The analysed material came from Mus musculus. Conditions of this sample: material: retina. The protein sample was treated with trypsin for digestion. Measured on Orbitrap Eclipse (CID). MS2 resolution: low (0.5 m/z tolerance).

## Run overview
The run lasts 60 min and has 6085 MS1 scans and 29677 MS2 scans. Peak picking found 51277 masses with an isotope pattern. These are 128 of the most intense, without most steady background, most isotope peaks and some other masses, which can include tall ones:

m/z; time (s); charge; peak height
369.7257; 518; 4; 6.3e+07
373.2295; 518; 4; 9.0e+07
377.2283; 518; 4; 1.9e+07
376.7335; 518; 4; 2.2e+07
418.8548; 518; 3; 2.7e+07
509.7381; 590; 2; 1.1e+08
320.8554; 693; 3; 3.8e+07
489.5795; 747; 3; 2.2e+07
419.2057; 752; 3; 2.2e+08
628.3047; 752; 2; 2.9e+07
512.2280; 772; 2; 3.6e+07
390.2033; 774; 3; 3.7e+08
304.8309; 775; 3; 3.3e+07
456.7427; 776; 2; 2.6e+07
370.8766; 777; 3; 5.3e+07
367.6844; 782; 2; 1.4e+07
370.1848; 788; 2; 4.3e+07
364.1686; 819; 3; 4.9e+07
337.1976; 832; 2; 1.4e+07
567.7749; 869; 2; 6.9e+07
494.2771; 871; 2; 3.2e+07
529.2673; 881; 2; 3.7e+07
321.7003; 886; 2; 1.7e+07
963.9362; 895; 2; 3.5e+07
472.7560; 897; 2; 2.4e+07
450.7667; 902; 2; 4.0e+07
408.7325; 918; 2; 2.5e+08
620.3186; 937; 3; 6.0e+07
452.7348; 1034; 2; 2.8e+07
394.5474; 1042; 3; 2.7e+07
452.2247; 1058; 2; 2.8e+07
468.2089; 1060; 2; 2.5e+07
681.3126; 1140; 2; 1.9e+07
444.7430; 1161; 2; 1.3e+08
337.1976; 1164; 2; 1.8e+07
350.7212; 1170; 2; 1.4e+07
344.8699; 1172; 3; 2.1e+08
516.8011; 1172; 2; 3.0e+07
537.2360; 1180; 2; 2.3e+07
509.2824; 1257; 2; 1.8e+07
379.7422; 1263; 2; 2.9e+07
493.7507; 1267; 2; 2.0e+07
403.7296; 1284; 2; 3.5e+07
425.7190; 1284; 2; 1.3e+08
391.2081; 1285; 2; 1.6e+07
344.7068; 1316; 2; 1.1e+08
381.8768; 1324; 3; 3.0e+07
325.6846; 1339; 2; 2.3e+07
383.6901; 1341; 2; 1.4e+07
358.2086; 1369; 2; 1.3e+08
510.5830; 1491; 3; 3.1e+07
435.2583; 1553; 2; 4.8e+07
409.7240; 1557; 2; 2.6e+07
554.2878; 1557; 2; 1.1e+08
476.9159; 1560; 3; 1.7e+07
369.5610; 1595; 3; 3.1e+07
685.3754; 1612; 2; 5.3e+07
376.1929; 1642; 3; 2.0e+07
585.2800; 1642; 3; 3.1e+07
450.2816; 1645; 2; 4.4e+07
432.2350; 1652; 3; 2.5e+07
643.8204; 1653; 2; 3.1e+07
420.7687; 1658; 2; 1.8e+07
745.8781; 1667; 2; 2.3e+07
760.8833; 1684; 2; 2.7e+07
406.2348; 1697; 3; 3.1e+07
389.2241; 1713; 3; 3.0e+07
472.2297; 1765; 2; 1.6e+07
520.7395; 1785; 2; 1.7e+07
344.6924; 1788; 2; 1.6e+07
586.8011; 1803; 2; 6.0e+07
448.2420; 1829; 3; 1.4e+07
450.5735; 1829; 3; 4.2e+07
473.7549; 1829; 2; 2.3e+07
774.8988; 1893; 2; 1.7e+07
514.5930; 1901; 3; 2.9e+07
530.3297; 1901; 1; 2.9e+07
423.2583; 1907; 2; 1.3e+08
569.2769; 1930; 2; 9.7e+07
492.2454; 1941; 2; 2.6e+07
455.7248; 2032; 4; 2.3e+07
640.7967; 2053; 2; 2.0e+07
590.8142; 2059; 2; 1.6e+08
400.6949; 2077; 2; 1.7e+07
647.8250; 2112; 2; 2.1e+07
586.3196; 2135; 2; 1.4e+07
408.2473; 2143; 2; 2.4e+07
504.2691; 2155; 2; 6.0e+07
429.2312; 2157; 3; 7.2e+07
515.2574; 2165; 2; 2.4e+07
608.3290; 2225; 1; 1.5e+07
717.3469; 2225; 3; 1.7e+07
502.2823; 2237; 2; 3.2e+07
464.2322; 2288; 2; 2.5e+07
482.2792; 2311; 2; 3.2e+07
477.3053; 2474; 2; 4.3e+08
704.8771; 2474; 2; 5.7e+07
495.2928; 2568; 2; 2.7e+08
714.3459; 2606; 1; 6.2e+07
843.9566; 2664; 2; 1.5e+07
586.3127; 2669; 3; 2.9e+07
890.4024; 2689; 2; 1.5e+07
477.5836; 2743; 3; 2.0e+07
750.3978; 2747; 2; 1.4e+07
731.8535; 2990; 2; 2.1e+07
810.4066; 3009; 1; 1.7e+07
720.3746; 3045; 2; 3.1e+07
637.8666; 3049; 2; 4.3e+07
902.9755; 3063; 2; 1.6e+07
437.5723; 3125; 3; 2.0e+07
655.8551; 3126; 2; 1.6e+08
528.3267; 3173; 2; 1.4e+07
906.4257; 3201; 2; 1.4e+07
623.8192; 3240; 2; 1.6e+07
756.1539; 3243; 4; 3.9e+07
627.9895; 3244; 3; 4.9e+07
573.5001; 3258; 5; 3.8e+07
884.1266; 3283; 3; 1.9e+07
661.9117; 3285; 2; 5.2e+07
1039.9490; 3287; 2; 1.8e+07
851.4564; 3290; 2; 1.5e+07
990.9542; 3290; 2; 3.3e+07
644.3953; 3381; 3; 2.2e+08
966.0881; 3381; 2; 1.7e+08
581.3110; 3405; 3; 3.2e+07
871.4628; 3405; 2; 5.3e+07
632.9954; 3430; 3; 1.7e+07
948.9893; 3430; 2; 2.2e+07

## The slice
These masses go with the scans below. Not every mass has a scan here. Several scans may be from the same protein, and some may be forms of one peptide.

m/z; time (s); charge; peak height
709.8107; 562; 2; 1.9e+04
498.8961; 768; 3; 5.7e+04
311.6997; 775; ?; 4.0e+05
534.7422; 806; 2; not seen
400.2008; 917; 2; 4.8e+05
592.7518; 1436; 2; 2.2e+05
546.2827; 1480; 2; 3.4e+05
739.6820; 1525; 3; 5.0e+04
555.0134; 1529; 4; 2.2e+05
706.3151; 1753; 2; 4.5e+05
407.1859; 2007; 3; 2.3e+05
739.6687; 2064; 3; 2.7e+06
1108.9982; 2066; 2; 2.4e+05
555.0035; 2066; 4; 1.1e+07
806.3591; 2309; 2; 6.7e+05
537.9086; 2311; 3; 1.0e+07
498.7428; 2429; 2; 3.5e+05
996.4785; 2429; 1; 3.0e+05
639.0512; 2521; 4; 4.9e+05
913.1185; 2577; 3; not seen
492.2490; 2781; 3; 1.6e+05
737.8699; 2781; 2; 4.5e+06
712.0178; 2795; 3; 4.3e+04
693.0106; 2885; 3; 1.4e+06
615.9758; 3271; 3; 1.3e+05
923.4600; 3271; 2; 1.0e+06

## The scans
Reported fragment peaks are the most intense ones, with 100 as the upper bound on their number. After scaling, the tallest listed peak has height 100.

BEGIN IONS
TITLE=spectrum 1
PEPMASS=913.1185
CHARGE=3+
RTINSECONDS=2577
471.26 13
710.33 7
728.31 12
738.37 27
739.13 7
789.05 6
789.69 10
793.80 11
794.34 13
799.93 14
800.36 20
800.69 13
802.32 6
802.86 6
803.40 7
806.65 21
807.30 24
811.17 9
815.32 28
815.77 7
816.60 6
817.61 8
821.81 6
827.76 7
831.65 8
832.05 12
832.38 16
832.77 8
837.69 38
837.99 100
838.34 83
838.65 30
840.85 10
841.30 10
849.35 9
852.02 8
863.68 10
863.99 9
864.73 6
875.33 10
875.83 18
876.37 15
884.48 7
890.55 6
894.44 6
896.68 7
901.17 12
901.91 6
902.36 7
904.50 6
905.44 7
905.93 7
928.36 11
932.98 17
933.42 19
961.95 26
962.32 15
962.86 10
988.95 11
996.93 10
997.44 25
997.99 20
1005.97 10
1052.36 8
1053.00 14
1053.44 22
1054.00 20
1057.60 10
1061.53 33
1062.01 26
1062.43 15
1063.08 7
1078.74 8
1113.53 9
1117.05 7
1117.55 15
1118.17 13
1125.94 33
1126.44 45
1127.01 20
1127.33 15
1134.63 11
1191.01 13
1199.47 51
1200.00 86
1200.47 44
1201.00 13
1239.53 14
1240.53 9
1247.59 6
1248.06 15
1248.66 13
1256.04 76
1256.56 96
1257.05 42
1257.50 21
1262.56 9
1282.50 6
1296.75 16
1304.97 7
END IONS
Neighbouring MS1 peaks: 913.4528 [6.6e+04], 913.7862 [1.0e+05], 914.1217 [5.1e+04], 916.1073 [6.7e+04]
Proposed sequence: IIIFEQENFQGHSHELSGPCPNLK, probability 99%
Assigned peaks: 471.26: y4+; 728.31: y7+; 738.37: y14++; 802.32: y15++; 815.32: y8+; 837.99: y22+++; 840.85: b14++; 875.83: y16++ or y23+++; 905.44: b15++; 928.36: y9+; 932.98: y17++; 961.95: b16++; 997.44: y18++; 1057.60: y10+; 1061.53: y19++; 1117.05: y20-H2O++; 1126.44: y20++; 1134.63: b9+; 1200.00: y21++; 1239.53: b22++; 1256.56: y22++; 1262.56: b10+

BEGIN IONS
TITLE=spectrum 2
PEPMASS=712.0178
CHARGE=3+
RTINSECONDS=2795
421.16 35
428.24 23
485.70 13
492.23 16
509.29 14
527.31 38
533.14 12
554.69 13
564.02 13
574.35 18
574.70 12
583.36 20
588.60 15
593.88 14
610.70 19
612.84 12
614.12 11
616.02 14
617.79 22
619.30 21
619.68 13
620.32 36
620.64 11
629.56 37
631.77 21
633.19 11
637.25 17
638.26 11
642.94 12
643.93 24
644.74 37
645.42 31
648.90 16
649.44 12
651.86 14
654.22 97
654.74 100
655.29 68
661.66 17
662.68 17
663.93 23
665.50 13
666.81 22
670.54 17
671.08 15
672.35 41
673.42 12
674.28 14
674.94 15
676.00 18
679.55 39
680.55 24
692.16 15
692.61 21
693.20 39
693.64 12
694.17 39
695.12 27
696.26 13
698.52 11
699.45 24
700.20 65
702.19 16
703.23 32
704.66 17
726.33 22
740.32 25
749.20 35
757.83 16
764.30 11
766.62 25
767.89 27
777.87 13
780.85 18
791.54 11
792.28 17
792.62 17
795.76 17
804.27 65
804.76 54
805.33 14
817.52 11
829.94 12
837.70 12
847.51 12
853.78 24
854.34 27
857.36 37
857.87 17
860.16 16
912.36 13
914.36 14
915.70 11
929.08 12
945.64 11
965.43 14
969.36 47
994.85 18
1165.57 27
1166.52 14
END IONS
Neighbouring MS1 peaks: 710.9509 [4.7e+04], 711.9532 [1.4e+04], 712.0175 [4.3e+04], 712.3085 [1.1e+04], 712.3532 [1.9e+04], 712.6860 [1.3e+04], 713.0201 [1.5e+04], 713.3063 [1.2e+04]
Proposed sequence: AGSVLVQAGPWVGYEQANC(cam)K, probability 99%
Assigned peaks: 421.16: y3+; 428.24: b5+; 492.23: y4+; 509.29: b6-H2O+; 527.31: b6+; 583.36: b12++; 620.32: y5+; 693.20: b14++; 726.33: b8+; 740.32: y13++; 749.20: y6+; 757.83: b15++; 804.27: y14++; 857.36: b17++; 912.36: y7+; 969.36: y8+; 1165.57: b12+; 1166.52: b12+ 13C

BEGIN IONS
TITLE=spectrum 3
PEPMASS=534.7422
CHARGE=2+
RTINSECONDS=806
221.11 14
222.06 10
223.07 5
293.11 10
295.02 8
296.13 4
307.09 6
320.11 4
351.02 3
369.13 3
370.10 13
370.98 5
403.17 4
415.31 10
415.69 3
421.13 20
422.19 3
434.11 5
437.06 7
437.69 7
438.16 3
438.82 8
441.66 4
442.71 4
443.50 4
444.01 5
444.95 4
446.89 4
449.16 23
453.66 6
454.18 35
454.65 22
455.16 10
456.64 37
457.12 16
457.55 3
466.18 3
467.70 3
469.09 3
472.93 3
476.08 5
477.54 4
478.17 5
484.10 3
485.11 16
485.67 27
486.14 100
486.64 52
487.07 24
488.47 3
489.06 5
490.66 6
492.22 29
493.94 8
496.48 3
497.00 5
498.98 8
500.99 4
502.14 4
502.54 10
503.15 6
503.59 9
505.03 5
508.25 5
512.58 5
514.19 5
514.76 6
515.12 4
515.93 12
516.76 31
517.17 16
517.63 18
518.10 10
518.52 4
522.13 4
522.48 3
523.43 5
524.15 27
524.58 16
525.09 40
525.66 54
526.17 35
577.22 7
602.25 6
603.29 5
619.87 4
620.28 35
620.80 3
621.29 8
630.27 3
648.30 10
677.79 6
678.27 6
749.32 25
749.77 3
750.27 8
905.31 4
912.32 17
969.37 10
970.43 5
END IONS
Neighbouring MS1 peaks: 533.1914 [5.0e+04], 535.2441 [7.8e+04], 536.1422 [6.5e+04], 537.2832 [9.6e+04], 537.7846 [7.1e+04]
Compared with scan 2, the neutral mass is about 1065.56 Da lighter. Recurring here: that scan's y3+, y4+, y5+, y6+, y7+ and y8+.
Proposed sequence: VGYEQANC(cam)K, probability 99%
Assigned peaks: 307.09: y2+; 320.11: b3+; 403.17: y3-H2O+; 421.13: y3+; 422.19: y3+ 13C; 449.16: b4+; 456.64: y7++; 485.67: y8++; 492.22: y4+; 525.66: parent-H2O++; 577.22: b5+; 620.28: y5+; 630.27: b6-H2O+; 648.30: b6+; 749.32: y6+; 905.31: b8-NH3+; 912.32: y7+; 969.37: y8+; 970.43: y8+ 13C

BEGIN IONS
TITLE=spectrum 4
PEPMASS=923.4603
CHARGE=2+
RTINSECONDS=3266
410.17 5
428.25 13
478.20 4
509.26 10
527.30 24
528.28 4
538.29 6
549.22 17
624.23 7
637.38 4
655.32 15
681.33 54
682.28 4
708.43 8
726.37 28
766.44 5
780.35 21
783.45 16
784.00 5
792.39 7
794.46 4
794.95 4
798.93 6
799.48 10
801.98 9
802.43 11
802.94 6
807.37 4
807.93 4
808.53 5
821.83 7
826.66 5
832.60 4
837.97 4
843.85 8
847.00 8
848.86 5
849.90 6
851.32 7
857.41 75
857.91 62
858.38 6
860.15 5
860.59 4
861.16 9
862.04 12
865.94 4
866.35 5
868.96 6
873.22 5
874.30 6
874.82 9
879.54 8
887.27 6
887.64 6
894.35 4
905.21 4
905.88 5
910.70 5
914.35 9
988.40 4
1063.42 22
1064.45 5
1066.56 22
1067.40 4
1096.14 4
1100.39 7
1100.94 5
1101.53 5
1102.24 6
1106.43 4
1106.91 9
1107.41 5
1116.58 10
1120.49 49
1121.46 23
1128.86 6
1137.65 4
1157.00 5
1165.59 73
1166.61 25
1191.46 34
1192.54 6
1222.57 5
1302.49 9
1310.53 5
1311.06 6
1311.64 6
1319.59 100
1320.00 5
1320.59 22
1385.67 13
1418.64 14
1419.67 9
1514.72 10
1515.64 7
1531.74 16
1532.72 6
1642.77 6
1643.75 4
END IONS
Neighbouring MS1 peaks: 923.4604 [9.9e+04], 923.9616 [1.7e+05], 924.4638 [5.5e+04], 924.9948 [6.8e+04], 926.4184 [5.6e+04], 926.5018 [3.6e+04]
Compared with scan 2, this peptide measures about 288.13 Da lighter. The peaks in common include scan 2's b5+, b6+, b8+ and b12+. Shifted by that mass: scan 2's y7+ to 624.23 (y5+ here), y8+ to 681.33 (y6+ here).
Proposed sequence: AGSVLVQAGPWVGYEQAN, probability 99%
Assigned peaks: 410.17: b5-H2O+; 428.25: b5+; 509.26: b6-H2O+; 527.30: b6+; 528.28: b6+ 13C; 624.23: y5+; 637.38: b7-H2O+; 655.32: b7+; 681.33: y6+; 682.28: y6+ 13C; 708.43: b8-H2O+; 726.37: b8+; 766.44: b9-NH3+; 780.35: y7+; 783.45: b9+; 914.35: parent-H2O++; 1063.42: y9+; 1064.45: y9+ 13C; 1066.56: b11+; 1067.40: b11+ 13C; 1120.49: y10+; 1121.46: y10+ 13C; 1137.65: a12+; 1165.59: b12+; 1166.61: b12+ 13C; 1191.46: y11+; 1192.54: y11+ 13C; 1222.57: b13+; 1302.49: y12-NH3+; 1319.59: y12+; 1385.67: b14+; 1418.64: y13+; 1419.67: y13+ 13C; 1514.72: b15+; 1515.64: b15+ 13C; 1531.74: y14+; 1532.72: y14+ 13C; 1642.77: b16+; 1643.75: b16+ 13C

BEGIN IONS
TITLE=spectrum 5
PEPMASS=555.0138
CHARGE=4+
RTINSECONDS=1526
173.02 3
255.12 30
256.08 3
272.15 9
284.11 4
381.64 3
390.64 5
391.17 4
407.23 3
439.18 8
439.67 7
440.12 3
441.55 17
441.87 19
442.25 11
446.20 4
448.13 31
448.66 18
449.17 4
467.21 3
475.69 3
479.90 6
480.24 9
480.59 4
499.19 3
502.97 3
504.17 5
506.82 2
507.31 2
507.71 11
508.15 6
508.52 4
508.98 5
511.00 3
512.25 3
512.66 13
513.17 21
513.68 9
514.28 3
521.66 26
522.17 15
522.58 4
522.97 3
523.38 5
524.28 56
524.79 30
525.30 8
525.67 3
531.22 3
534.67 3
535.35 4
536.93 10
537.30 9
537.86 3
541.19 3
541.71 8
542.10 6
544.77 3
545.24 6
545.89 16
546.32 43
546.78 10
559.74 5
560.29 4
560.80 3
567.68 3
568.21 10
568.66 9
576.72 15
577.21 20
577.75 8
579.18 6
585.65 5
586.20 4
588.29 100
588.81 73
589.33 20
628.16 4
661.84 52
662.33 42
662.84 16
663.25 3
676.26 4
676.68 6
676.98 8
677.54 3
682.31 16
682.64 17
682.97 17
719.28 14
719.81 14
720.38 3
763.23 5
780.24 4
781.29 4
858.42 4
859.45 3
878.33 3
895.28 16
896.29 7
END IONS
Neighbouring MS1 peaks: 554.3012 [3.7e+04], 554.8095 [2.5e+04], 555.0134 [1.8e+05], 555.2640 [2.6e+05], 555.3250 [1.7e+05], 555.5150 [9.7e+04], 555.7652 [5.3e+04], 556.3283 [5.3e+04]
Proposed sequence: GDYKDNSDFGAPHPQVQSVR, probability 99%
Assigned peaks: 173.02: b2+; 441.87: y12+++; 448.13: b8++; 480.24: y13+++; 521.66: b9++; 524.28: y9++; 579.18: b5+; 588.29: y5+; 588.81: y11++; 661.84: y12++; 682.64: y18+++; 719.28: y13++; 780.24: b7+; 895.28: b8+; 896.29: b8+ 13C

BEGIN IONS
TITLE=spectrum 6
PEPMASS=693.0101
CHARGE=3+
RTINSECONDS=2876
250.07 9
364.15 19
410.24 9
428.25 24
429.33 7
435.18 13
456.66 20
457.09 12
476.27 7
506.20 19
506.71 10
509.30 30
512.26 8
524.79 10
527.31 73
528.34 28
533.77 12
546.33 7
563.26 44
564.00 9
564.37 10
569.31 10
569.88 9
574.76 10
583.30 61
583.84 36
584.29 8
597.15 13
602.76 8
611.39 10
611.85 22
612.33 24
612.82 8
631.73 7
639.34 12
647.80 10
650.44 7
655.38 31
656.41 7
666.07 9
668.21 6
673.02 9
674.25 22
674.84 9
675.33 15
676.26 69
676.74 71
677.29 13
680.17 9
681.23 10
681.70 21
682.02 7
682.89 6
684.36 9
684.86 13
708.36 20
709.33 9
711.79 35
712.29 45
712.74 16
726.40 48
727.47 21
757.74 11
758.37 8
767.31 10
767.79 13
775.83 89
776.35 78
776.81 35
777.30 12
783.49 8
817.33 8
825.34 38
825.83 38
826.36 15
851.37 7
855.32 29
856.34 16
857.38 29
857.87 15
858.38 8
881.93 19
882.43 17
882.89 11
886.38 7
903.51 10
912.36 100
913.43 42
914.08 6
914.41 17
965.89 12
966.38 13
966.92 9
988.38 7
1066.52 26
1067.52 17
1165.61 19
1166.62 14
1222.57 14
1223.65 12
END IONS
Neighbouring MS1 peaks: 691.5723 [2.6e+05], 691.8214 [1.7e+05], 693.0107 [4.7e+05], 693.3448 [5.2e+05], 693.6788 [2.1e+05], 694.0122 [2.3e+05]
Against scan 2, this peptide measures about 57.02 Da lighter. Shared peaks include that scan's b5+, b6+, b8+, b12+, b12++ and b17++. Moved by the same mass: that scan's y3+ to 364.15, y4+ to 435.18, y5+ to 563.26, y7+ to 855.32, y8+ to 912.36.
Proposed sequence: AGSVLVQAGPWVGYEQANCK, probability 99%
Assigned peaks: 250.07: y2+; 364.15: y3+; 410.24: b5-H2O+; 428.25: b5+; 429.33: b5+ 13C; 435.18: y4+; 509.30: b6-H2O+; 527.31: b6+; 528.34: b6+ 13C; 533.77: b11++; 546.33: y5-NH3+; 563.26: y5+; 583.30: b12++; 611.85: b13++; 647.80: y11++; 655.38: b7+; 656.41: b7+ 13C; 674.25: y6-H2O+; 676.74: y12++; 708.36: b8-H2O+; 709.33: b8-H2O+ 13C; 712.29: y13++; 726.40: b8+; 727.47: b8+ 13C; 758.37: b15++; 775.83: y14++; 783.49: b9+; 825.83: y15++; 855.32: y7+; 856.34: y7+ 13C; 857.38: b17++; 881.93: y16++; 912.36: y8+; 913.43: y8+ 13C; 965.89: b19++ or y18-H2O++; 1066.52: b11+; 1067.52: b11+ 13C; 1165.61: b12+; 1166.62: b12+ 13C; 1222.57: b13+; 1223.65: b13+ 13C

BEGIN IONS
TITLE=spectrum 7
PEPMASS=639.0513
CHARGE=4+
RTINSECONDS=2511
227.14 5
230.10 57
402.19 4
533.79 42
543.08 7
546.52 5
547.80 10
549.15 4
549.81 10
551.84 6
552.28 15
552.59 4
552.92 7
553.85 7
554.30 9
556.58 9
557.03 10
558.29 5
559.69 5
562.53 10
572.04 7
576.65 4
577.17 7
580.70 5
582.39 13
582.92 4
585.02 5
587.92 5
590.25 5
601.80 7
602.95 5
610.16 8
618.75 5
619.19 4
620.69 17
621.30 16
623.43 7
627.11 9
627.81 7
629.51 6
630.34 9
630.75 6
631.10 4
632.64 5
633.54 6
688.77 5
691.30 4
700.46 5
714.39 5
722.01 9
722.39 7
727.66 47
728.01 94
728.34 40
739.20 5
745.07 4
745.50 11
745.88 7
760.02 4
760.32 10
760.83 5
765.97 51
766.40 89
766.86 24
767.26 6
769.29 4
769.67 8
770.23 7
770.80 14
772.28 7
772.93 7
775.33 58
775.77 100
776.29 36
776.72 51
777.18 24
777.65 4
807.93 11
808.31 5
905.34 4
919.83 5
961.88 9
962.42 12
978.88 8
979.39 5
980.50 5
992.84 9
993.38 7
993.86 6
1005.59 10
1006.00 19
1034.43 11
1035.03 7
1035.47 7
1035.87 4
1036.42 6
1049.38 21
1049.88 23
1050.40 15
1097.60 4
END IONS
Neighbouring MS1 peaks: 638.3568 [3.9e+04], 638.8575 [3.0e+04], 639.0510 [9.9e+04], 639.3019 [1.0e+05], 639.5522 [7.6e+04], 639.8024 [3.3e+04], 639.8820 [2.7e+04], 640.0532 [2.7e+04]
Proposed sequence: no reliable match

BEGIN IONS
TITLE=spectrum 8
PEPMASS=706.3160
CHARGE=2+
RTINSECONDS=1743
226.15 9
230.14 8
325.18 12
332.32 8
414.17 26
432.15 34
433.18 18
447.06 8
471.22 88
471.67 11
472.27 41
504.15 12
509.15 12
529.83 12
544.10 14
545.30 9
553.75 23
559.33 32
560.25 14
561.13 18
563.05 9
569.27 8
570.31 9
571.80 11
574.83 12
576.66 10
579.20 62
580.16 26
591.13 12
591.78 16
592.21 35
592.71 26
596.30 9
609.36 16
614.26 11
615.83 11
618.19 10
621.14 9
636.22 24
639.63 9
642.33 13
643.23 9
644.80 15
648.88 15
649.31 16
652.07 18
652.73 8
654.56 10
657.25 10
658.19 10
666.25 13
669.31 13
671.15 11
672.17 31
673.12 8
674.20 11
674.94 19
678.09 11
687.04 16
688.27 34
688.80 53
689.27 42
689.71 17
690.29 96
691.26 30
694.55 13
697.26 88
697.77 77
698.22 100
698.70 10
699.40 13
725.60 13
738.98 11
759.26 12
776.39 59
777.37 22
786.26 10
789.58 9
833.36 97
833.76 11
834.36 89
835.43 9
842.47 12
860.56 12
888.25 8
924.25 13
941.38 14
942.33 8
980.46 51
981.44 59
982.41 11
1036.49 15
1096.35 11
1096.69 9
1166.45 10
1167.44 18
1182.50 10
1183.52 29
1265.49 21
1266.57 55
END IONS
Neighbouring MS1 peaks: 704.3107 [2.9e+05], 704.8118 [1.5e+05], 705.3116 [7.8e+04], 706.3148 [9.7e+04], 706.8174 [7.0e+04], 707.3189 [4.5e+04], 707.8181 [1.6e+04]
Proposed sequence: DNSDFGAPHPQVQ, probability 99%
Assigned peaks: 230.14: b2+; 414.17: b4-H2O+; 432.15: b4+; 471.22: y4+; 561.13: b5-H2O+; 579.20: b5+; 580.16: b5+ 13C; 592.21: y11++; 618.19: b6-H2O+; 636.22: b6+; 648.88: y12++; 689.27: b7-H2O+; 697.26: parent-H2O++; 776.39: y7+; 777.37: y7+ 13C; 786.26: b8-H2O+; 833.36: y8+; 941.38: b9+; 942.33: b9+ 13C; 980.46: y9+; 1166.45: b11+; 1182.50: y11+; 1265.49: b12+

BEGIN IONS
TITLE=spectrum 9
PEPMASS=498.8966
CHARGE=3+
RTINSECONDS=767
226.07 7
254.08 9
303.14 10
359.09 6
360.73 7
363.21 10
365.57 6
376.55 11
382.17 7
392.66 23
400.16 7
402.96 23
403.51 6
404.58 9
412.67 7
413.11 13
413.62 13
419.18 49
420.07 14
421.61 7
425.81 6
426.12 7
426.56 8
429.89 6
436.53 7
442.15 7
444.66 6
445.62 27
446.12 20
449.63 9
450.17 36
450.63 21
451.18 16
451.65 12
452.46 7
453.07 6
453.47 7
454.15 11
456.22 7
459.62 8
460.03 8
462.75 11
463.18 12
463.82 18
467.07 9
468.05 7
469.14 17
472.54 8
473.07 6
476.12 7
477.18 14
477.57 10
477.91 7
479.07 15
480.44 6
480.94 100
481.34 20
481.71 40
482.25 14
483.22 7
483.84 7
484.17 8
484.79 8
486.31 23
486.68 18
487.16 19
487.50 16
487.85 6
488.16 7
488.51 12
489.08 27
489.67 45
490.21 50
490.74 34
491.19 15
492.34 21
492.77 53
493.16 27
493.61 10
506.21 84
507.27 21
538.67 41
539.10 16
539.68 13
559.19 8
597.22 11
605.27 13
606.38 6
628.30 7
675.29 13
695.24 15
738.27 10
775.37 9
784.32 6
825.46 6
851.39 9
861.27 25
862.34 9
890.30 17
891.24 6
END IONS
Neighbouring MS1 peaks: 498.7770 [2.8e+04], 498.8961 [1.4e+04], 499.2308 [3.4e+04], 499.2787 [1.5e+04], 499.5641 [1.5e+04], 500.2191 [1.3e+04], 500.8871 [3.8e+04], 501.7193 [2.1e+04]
Proposed sequence: KPM(ox)ADESDVSGSQK, probability 99%
Assigned peaks: 226.07: b2+; 360.73: y7++; 419.18: y4+; 420.07: y4+ 13C; 445.62: b8++; 493.16: parent-H2O+++; 506.21: y5+; 507.27: y5+ 13C; 538.67: b10++; 559.19: b5+; 605.27: y6+; 606.38: y6+ 13C; 775.37: b7+; 890.30: b8+; 891.24: b8+ 13C

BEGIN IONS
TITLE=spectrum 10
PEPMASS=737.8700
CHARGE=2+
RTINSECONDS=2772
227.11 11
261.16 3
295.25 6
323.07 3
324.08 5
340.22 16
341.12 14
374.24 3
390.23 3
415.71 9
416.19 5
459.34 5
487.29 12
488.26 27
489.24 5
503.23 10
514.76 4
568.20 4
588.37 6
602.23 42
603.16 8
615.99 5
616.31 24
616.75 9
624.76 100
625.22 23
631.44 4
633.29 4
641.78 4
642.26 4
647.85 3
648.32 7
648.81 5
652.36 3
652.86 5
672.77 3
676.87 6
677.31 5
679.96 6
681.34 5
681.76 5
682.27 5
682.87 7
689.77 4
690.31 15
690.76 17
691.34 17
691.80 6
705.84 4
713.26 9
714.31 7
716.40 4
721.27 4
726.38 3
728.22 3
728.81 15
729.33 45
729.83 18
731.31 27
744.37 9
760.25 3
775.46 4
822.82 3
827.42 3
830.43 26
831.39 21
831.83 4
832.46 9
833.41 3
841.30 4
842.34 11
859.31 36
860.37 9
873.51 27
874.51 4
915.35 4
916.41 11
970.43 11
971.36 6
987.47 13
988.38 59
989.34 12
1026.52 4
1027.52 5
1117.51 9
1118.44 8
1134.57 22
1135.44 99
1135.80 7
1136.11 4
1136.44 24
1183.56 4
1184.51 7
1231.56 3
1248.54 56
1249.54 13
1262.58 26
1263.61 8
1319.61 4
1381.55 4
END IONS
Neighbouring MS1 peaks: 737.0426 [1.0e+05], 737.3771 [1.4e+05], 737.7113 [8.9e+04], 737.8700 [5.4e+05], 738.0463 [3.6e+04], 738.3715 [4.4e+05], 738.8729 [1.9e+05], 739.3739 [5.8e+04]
Compared with scan 1, the neutral mass is about 1262.61 Da lighter. The peaks in common include scan 1's b9+ and b10+. Shifted by that mass, divided by the ion's charge: that scan's y21++ to 568.20 (y9++ here), y22++ to 624.76 (y10++ here).
Proposed sequence: IIIFEQENFQGH, probability 99%
Assigned peaks: 227.11: b2+; 323.07: y3-H2O+; 324.08: y3-NH3+; 340.22: b3+; 341.12: y3+; 459.34: a4+; 487.29: b4+; 488.26: y4+; 489.24: y4+ 13C; 568.20: y9++; 588.37: a5+; 602.23: y5+; 603.16: y5+ 13C; 616.31: b5+; 624.76: y10++; 681.34: y11++; 713.26: y6-H2O+; 716.40: a6+; 726.38: b6-H2O+; 728.81: parent-H2O++; 729.83: parent-NH3++; 731.31: y6+; 744.37: b6+; 841.30: y7-H2O+; 842.34: y7-NH3+; 859.31: y7+; 860.37: y7+ 13C; 873.51: b7+; 874.51: b7+ 13C; 970.43: b8-NH3+; 987.47: b8+; 988.38: y8+; 989.34: y8+ 13C; 1117.51: b9-NH3+; 1134.57: b9+; 1135.44: y9+; 1231.56: y10-NH3+; 1248.54: y10+; 1249.54: y10+ 13C; 1262.58: b10+; 1263.61: b10+ 13C; 1319.61: b11+

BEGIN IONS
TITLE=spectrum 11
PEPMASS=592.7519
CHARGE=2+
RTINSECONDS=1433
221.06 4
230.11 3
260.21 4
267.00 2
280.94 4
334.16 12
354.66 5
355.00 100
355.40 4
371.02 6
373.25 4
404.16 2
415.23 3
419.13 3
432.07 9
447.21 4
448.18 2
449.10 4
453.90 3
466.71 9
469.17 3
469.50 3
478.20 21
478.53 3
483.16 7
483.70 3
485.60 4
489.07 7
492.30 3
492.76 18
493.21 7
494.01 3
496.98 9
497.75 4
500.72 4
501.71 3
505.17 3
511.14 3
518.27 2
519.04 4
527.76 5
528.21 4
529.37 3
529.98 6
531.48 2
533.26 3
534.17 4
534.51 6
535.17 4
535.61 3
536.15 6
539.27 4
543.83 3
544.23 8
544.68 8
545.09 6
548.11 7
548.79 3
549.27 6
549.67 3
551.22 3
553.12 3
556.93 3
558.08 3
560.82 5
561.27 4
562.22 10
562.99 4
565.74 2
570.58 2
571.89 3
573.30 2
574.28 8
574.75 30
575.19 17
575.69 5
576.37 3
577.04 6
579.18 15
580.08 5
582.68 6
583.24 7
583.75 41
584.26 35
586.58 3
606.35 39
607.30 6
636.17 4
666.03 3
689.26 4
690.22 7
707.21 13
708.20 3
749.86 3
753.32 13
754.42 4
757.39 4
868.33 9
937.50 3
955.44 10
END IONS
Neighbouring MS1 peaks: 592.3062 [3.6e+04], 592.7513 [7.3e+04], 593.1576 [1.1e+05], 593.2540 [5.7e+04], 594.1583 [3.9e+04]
Compared with scan 8, the neutral mass is about 227.13 Da lighter. Shared peaks include scan 8's b2+, b4+, b5+ and b6+. Shifted by that mass: that scan's y8+ to 606.35 (y6+ here), y9+ to 753.32 (y7+ here), y11+ to 955.44 (y9+ here).
Proposed sequence: DNSDFGAPHPQ, probability 99%
Assigned peaks: 230.11: b2+; 432.07: b4+; 478.20: y4+; 562.22: b5-NH3+; 579.18: b5+; 580.08: b5+ 13C; 583.75: parent-H2O++; 606.35: y6+; 607.30: y6+ 13C; 636.17: b6+; 689.26: b7-H2O+; 690.22: b7-NH3+; 707.21: b7+; 708.20: b7+ 13C; 753.32: y7+; 754.42: y7+ 13C; 868.33: y8+; 955.44: y9+

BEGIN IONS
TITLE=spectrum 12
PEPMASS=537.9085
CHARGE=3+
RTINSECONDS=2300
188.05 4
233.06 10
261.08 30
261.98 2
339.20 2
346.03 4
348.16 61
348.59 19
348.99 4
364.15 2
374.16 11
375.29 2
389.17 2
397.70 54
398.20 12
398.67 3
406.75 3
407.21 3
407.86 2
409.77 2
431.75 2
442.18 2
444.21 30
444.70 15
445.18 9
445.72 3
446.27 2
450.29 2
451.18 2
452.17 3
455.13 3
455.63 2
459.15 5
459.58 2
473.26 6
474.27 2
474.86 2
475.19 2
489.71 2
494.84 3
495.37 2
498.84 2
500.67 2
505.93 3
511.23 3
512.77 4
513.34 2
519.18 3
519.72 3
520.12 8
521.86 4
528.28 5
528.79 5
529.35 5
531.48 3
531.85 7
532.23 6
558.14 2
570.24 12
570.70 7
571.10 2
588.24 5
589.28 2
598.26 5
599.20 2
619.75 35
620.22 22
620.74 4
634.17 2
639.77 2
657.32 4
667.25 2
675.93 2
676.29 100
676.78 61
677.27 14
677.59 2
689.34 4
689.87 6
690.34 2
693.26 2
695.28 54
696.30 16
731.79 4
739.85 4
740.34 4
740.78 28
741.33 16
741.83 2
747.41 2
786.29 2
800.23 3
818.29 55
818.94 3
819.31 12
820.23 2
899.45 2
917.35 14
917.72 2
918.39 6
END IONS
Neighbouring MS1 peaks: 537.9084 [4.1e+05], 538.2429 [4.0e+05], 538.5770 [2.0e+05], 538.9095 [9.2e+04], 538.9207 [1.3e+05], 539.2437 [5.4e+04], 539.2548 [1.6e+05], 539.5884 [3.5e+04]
Proposed sequence: MEIVDDDVPSFHAH, probability 99%
Assigned peaks: 233.06: a2+; 261.08: b2+; 348.16: y6++; 374.16: b3+; 375.29: b3+ 13C; 397.70: y7++; 473.26: b4+; 474.27: b4+ 13C; 511.23: y4+; 512.77: y9++; 570.24: y10++ or b5-H2O+; 588.24: b5+; 589.28: b5+ 13C; 598.26: y5+; 599.20: y5+ 13C; 619.75: y11++; 676.29: y12++; 695.28: y6+; 696.30: y6+ 13C; 740.78: y13++; 818.29: b7+; 917.35: b8+

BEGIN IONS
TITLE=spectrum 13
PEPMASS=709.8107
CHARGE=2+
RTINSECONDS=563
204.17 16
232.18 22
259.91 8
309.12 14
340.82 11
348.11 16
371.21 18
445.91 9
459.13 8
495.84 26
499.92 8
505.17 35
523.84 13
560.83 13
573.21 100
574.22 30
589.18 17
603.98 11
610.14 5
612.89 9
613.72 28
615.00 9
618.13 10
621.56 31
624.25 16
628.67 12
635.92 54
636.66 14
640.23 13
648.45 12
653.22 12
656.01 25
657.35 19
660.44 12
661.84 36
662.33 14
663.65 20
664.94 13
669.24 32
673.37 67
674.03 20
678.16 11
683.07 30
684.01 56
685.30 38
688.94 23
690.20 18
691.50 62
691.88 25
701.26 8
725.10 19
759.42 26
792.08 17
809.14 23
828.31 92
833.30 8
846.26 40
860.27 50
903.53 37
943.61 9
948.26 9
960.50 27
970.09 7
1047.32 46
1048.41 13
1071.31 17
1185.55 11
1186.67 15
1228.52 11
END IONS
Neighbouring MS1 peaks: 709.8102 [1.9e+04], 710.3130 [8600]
Proposed sequence: AGQDSGGSGEPGANSK, probability 99%
Assigned peaks: 348.11: y3+; 459.13: b5+; 573.21: b7+ or y6+; 759.42: y8+; 828.31: b10-H2O+; 846.26: y9+ or b10+; 903.53: y10+; 960.50: y11+; 1047.32: y12+; 1048.41: y12+ 13C; 1071.31: b13+; 1185.55: b14+

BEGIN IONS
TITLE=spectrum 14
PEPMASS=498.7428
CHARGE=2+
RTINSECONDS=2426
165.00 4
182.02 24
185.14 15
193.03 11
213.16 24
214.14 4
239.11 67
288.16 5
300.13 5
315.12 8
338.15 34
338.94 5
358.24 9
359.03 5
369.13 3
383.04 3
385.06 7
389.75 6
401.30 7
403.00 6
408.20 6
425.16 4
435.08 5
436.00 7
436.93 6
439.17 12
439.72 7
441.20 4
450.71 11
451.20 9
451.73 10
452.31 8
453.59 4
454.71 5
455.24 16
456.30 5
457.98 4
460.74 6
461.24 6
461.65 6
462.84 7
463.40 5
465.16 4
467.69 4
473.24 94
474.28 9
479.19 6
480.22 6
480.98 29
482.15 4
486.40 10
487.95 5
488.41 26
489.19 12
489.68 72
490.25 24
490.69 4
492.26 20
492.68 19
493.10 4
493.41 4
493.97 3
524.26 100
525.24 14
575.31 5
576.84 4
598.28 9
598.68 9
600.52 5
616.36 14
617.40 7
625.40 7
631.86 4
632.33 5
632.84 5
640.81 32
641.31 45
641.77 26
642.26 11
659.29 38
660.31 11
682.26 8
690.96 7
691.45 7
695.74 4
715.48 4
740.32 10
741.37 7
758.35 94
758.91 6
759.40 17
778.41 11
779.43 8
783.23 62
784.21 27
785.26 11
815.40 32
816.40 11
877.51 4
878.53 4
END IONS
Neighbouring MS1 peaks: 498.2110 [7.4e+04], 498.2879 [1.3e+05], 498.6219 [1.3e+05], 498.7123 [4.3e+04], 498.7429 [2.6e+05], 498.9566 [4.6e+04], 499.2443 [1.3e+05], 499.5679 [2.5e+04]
Proposed sequence: VQSGTWVGY, probability 99%
Assigned peaks: 182.02: y1+; 239.11: y2+; 315.12: b3+; 338.15: y3+; 455.24: b5-H2O+; 456.30: b5-H2O+ 13C; 473.24: b5+; 474.28: b5+ 13C; 489.68: parent-H2O++; 524.26: y4+; 525.24: y4+ 13C; 641.31: b6-H2O+; 659.29: b6+; 660.31: b6+ 13C; 682.26: y6+; 740.32: b7-H2O+; 758.35: b7+; 815.40: b8+; 816.40: b8+ 13C

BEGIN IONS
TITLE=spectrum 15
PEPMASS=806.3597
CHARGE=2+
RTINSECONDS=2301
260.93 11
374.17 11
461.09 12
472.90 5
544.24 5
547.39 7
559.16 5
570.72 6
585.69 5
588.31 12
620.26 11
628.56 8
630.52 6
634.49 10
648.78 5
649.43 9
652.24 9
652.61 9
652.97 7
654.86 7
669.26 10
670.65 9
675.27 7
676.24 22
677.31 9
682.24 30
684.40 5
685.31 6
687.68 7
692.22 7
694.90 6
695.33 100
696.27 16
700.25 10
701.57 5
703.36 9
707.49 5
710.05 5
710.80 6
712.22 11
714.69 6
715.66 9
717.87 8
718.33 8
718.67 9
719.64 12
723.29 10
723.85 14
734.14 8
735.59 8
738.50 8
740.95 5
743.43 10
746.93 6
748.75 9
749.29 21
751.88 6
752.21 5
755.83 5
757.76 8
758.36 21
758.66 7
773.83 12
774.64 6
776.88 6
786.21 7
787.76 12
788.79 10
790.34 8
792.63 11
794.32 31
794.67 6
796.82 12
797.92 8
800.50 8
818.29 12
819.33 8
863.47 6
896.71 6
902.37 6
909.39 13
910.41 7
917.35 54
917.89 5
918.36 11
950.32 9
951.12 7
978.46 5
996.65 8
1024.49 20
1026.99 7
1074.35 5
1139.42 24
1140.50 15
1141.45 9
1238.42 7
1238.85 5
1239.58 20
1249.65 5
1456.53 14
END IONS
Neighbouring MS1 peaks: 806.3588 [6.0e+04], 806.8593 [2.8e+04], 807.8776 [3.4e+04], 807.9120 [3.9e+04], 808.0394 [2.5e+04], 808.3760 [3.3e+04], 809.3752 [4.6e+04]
Same neutral mass as scan 12, at another charge and at about the same time. Shared peaks include that scan's b2+, b3+, b5+, b7+, b8+, y6+, y12++ and y13++.
Proposed sequence: MEIVDDDVPSFHAH, probability 99%
Assigned peaks: 260.93: b2+; 374.17: b3+; 588.31: b5+; 675.27: a6+; 676.24: y12++; 685.31: b6-H2O+; 695.33: y6+; 696.27: y6+ 13C; 703.36: b6+; 740.95: y13++; 790.34: a7+; 794.32: y7+; 818.29: b7+; 909.39: y8+; 910.41: y8+ 13C; 917.35: b8+; 1024.49: y9+; 1139.42: y10+; 1140.50: y10+ 13C; 1238.42: y11+; 1456.53: b13+

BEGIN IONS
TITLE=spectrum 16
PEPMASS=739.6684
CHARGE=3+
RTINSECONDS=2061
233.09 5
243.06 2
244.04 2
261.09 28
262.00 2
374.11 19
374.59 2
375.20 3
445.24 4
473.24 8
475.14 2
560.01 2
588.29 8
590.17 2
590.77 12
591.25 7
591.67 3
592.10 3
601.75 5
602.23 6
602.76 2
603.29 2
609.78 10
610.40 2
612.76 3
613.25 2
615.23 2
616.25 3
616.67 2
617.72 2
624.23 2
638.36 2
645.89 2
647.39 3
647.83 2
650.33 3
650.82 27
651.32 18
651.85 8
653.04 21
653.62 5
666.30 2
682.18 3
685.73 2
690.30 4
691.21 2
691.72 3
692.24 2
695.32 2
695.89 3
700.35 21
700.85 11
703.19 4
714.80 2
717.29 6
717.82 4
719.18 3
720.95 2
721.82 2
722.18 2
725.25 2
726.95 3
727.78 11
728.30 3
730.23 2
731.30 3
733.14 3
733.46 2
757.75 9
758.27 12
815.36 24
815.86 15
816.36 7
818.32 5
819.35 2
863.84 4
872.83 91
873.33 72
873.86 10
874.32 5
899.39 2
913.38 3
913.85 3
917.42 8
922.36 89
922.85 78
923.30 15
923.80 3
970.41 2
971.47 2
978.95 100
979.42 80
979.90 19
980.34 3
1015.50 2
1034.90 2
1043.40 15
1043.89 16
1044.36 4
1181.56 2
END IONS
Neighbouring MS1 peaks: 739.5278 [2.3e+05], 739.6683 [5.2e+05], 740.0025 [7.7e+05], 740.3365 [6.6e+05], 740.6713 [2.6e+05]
Against scan 15, the neutral mass is about 605.28 Da heavier. Recurring here: scan 15's b2+, b3+, b5+, b6+, b7+ and b8+. Moved by the same mass, divided by the ion's charge: that scan's y12++ to 978.95 (y17++ here), y13++ to 1043.89 (y18++ here).
Proposed sequence: MEIVDDDVPSFHAHGYQEK, probability 99%
Assigned peaks: 233.09: a2+; 243.06: b2-H2O+; 261.09: b2+; 374.11: b3+; 473.24: b4+; 588.29: b5+; 602.23: y10++; 624.23: y5+; 650.82: y11++; 653.04: y17+++; 700.35: y12++; 703.19: b6+; 758.27: y13++; 815.86: y14++; 818.32: b7+; 819.35: b7+ 13C; 872.83: y15++; 917.42: b8+; 922.36: y16++; 978.95: y17++; 1043.89: y18++

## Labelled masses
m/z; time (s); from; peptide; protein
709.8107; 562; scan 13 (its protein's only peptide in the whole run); AGQDSGGSGEPGANSK; Smpd3 (rests on one peptide)
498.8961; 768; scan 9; KPM(ox)ADESDVSGSQK; Opn1sw
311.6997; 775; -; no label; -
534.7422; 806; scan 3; VGYEQANC(cam)K; Crybb2
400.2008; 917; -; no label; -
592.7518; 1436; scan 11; DNSDFGAPHPQ; Crybb2
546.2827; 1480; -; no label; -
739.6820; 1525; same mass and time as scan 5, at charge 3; GDYKDNSDFGAPHPQVQSVR; Crybb2
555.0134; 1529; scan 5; GDYKDNSDFGAPHPQVQSVR; Crybb2
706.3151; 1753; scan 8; DNSDFGAPHPQVQ; Crybb2
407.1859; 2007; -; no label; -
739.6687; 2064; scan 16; MEIVDDDVPSFHAHGYQEK; Crybb2
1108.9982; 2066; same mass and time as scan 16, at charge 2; MEIVDDDVPSFHAHGYQEK; Crybb2
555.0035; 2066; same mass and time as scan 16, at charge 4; MEIVDDDVPSFHAHGYQEK; Crybb2
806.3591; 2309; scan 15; MEIVDDDVPSFHAH; Crybb2
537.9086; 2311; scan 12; MEIVDDDVPSFHAH; Crybb2
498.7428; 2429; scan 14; VQSGTWVGY; Crybb2
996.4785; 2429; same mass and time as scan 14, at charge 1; VQSGTWVGY; Crybb2
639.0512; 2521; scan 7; no label; -
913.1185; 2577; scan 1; IIIFEQENFQGHSHELSGPCPNLK; Crybb2
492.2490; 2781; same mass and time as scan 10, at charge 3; IIIFEQENFQGH; Crybb2
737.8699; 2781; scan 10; IIIFEQENFQGH; Crybb2
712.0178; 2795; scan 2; AGSVLVQAGPWVGYEQANC(cam)K; Crybb2
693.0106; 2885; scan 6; AGSVLVQAGPWVGYEQANCK; Crybb2
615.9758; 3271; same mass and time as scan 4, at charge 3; AGSVLVQAGPWVGYEQAN; Crybb2
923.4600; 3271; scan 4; AGSVLVQAGPWVGYEQAN; Crybb2

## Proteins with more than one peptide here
- Scans 1, 2, 3, 4, 5, 6, 8, 10, 11, 12, 14, 15 and 16: 11 peptides of Beta-crystallin B2 (Crybb2, P62696). These scans cover residues 19-42, 49-68, 122-140, 146-154 and 169-188 of its 205 residues.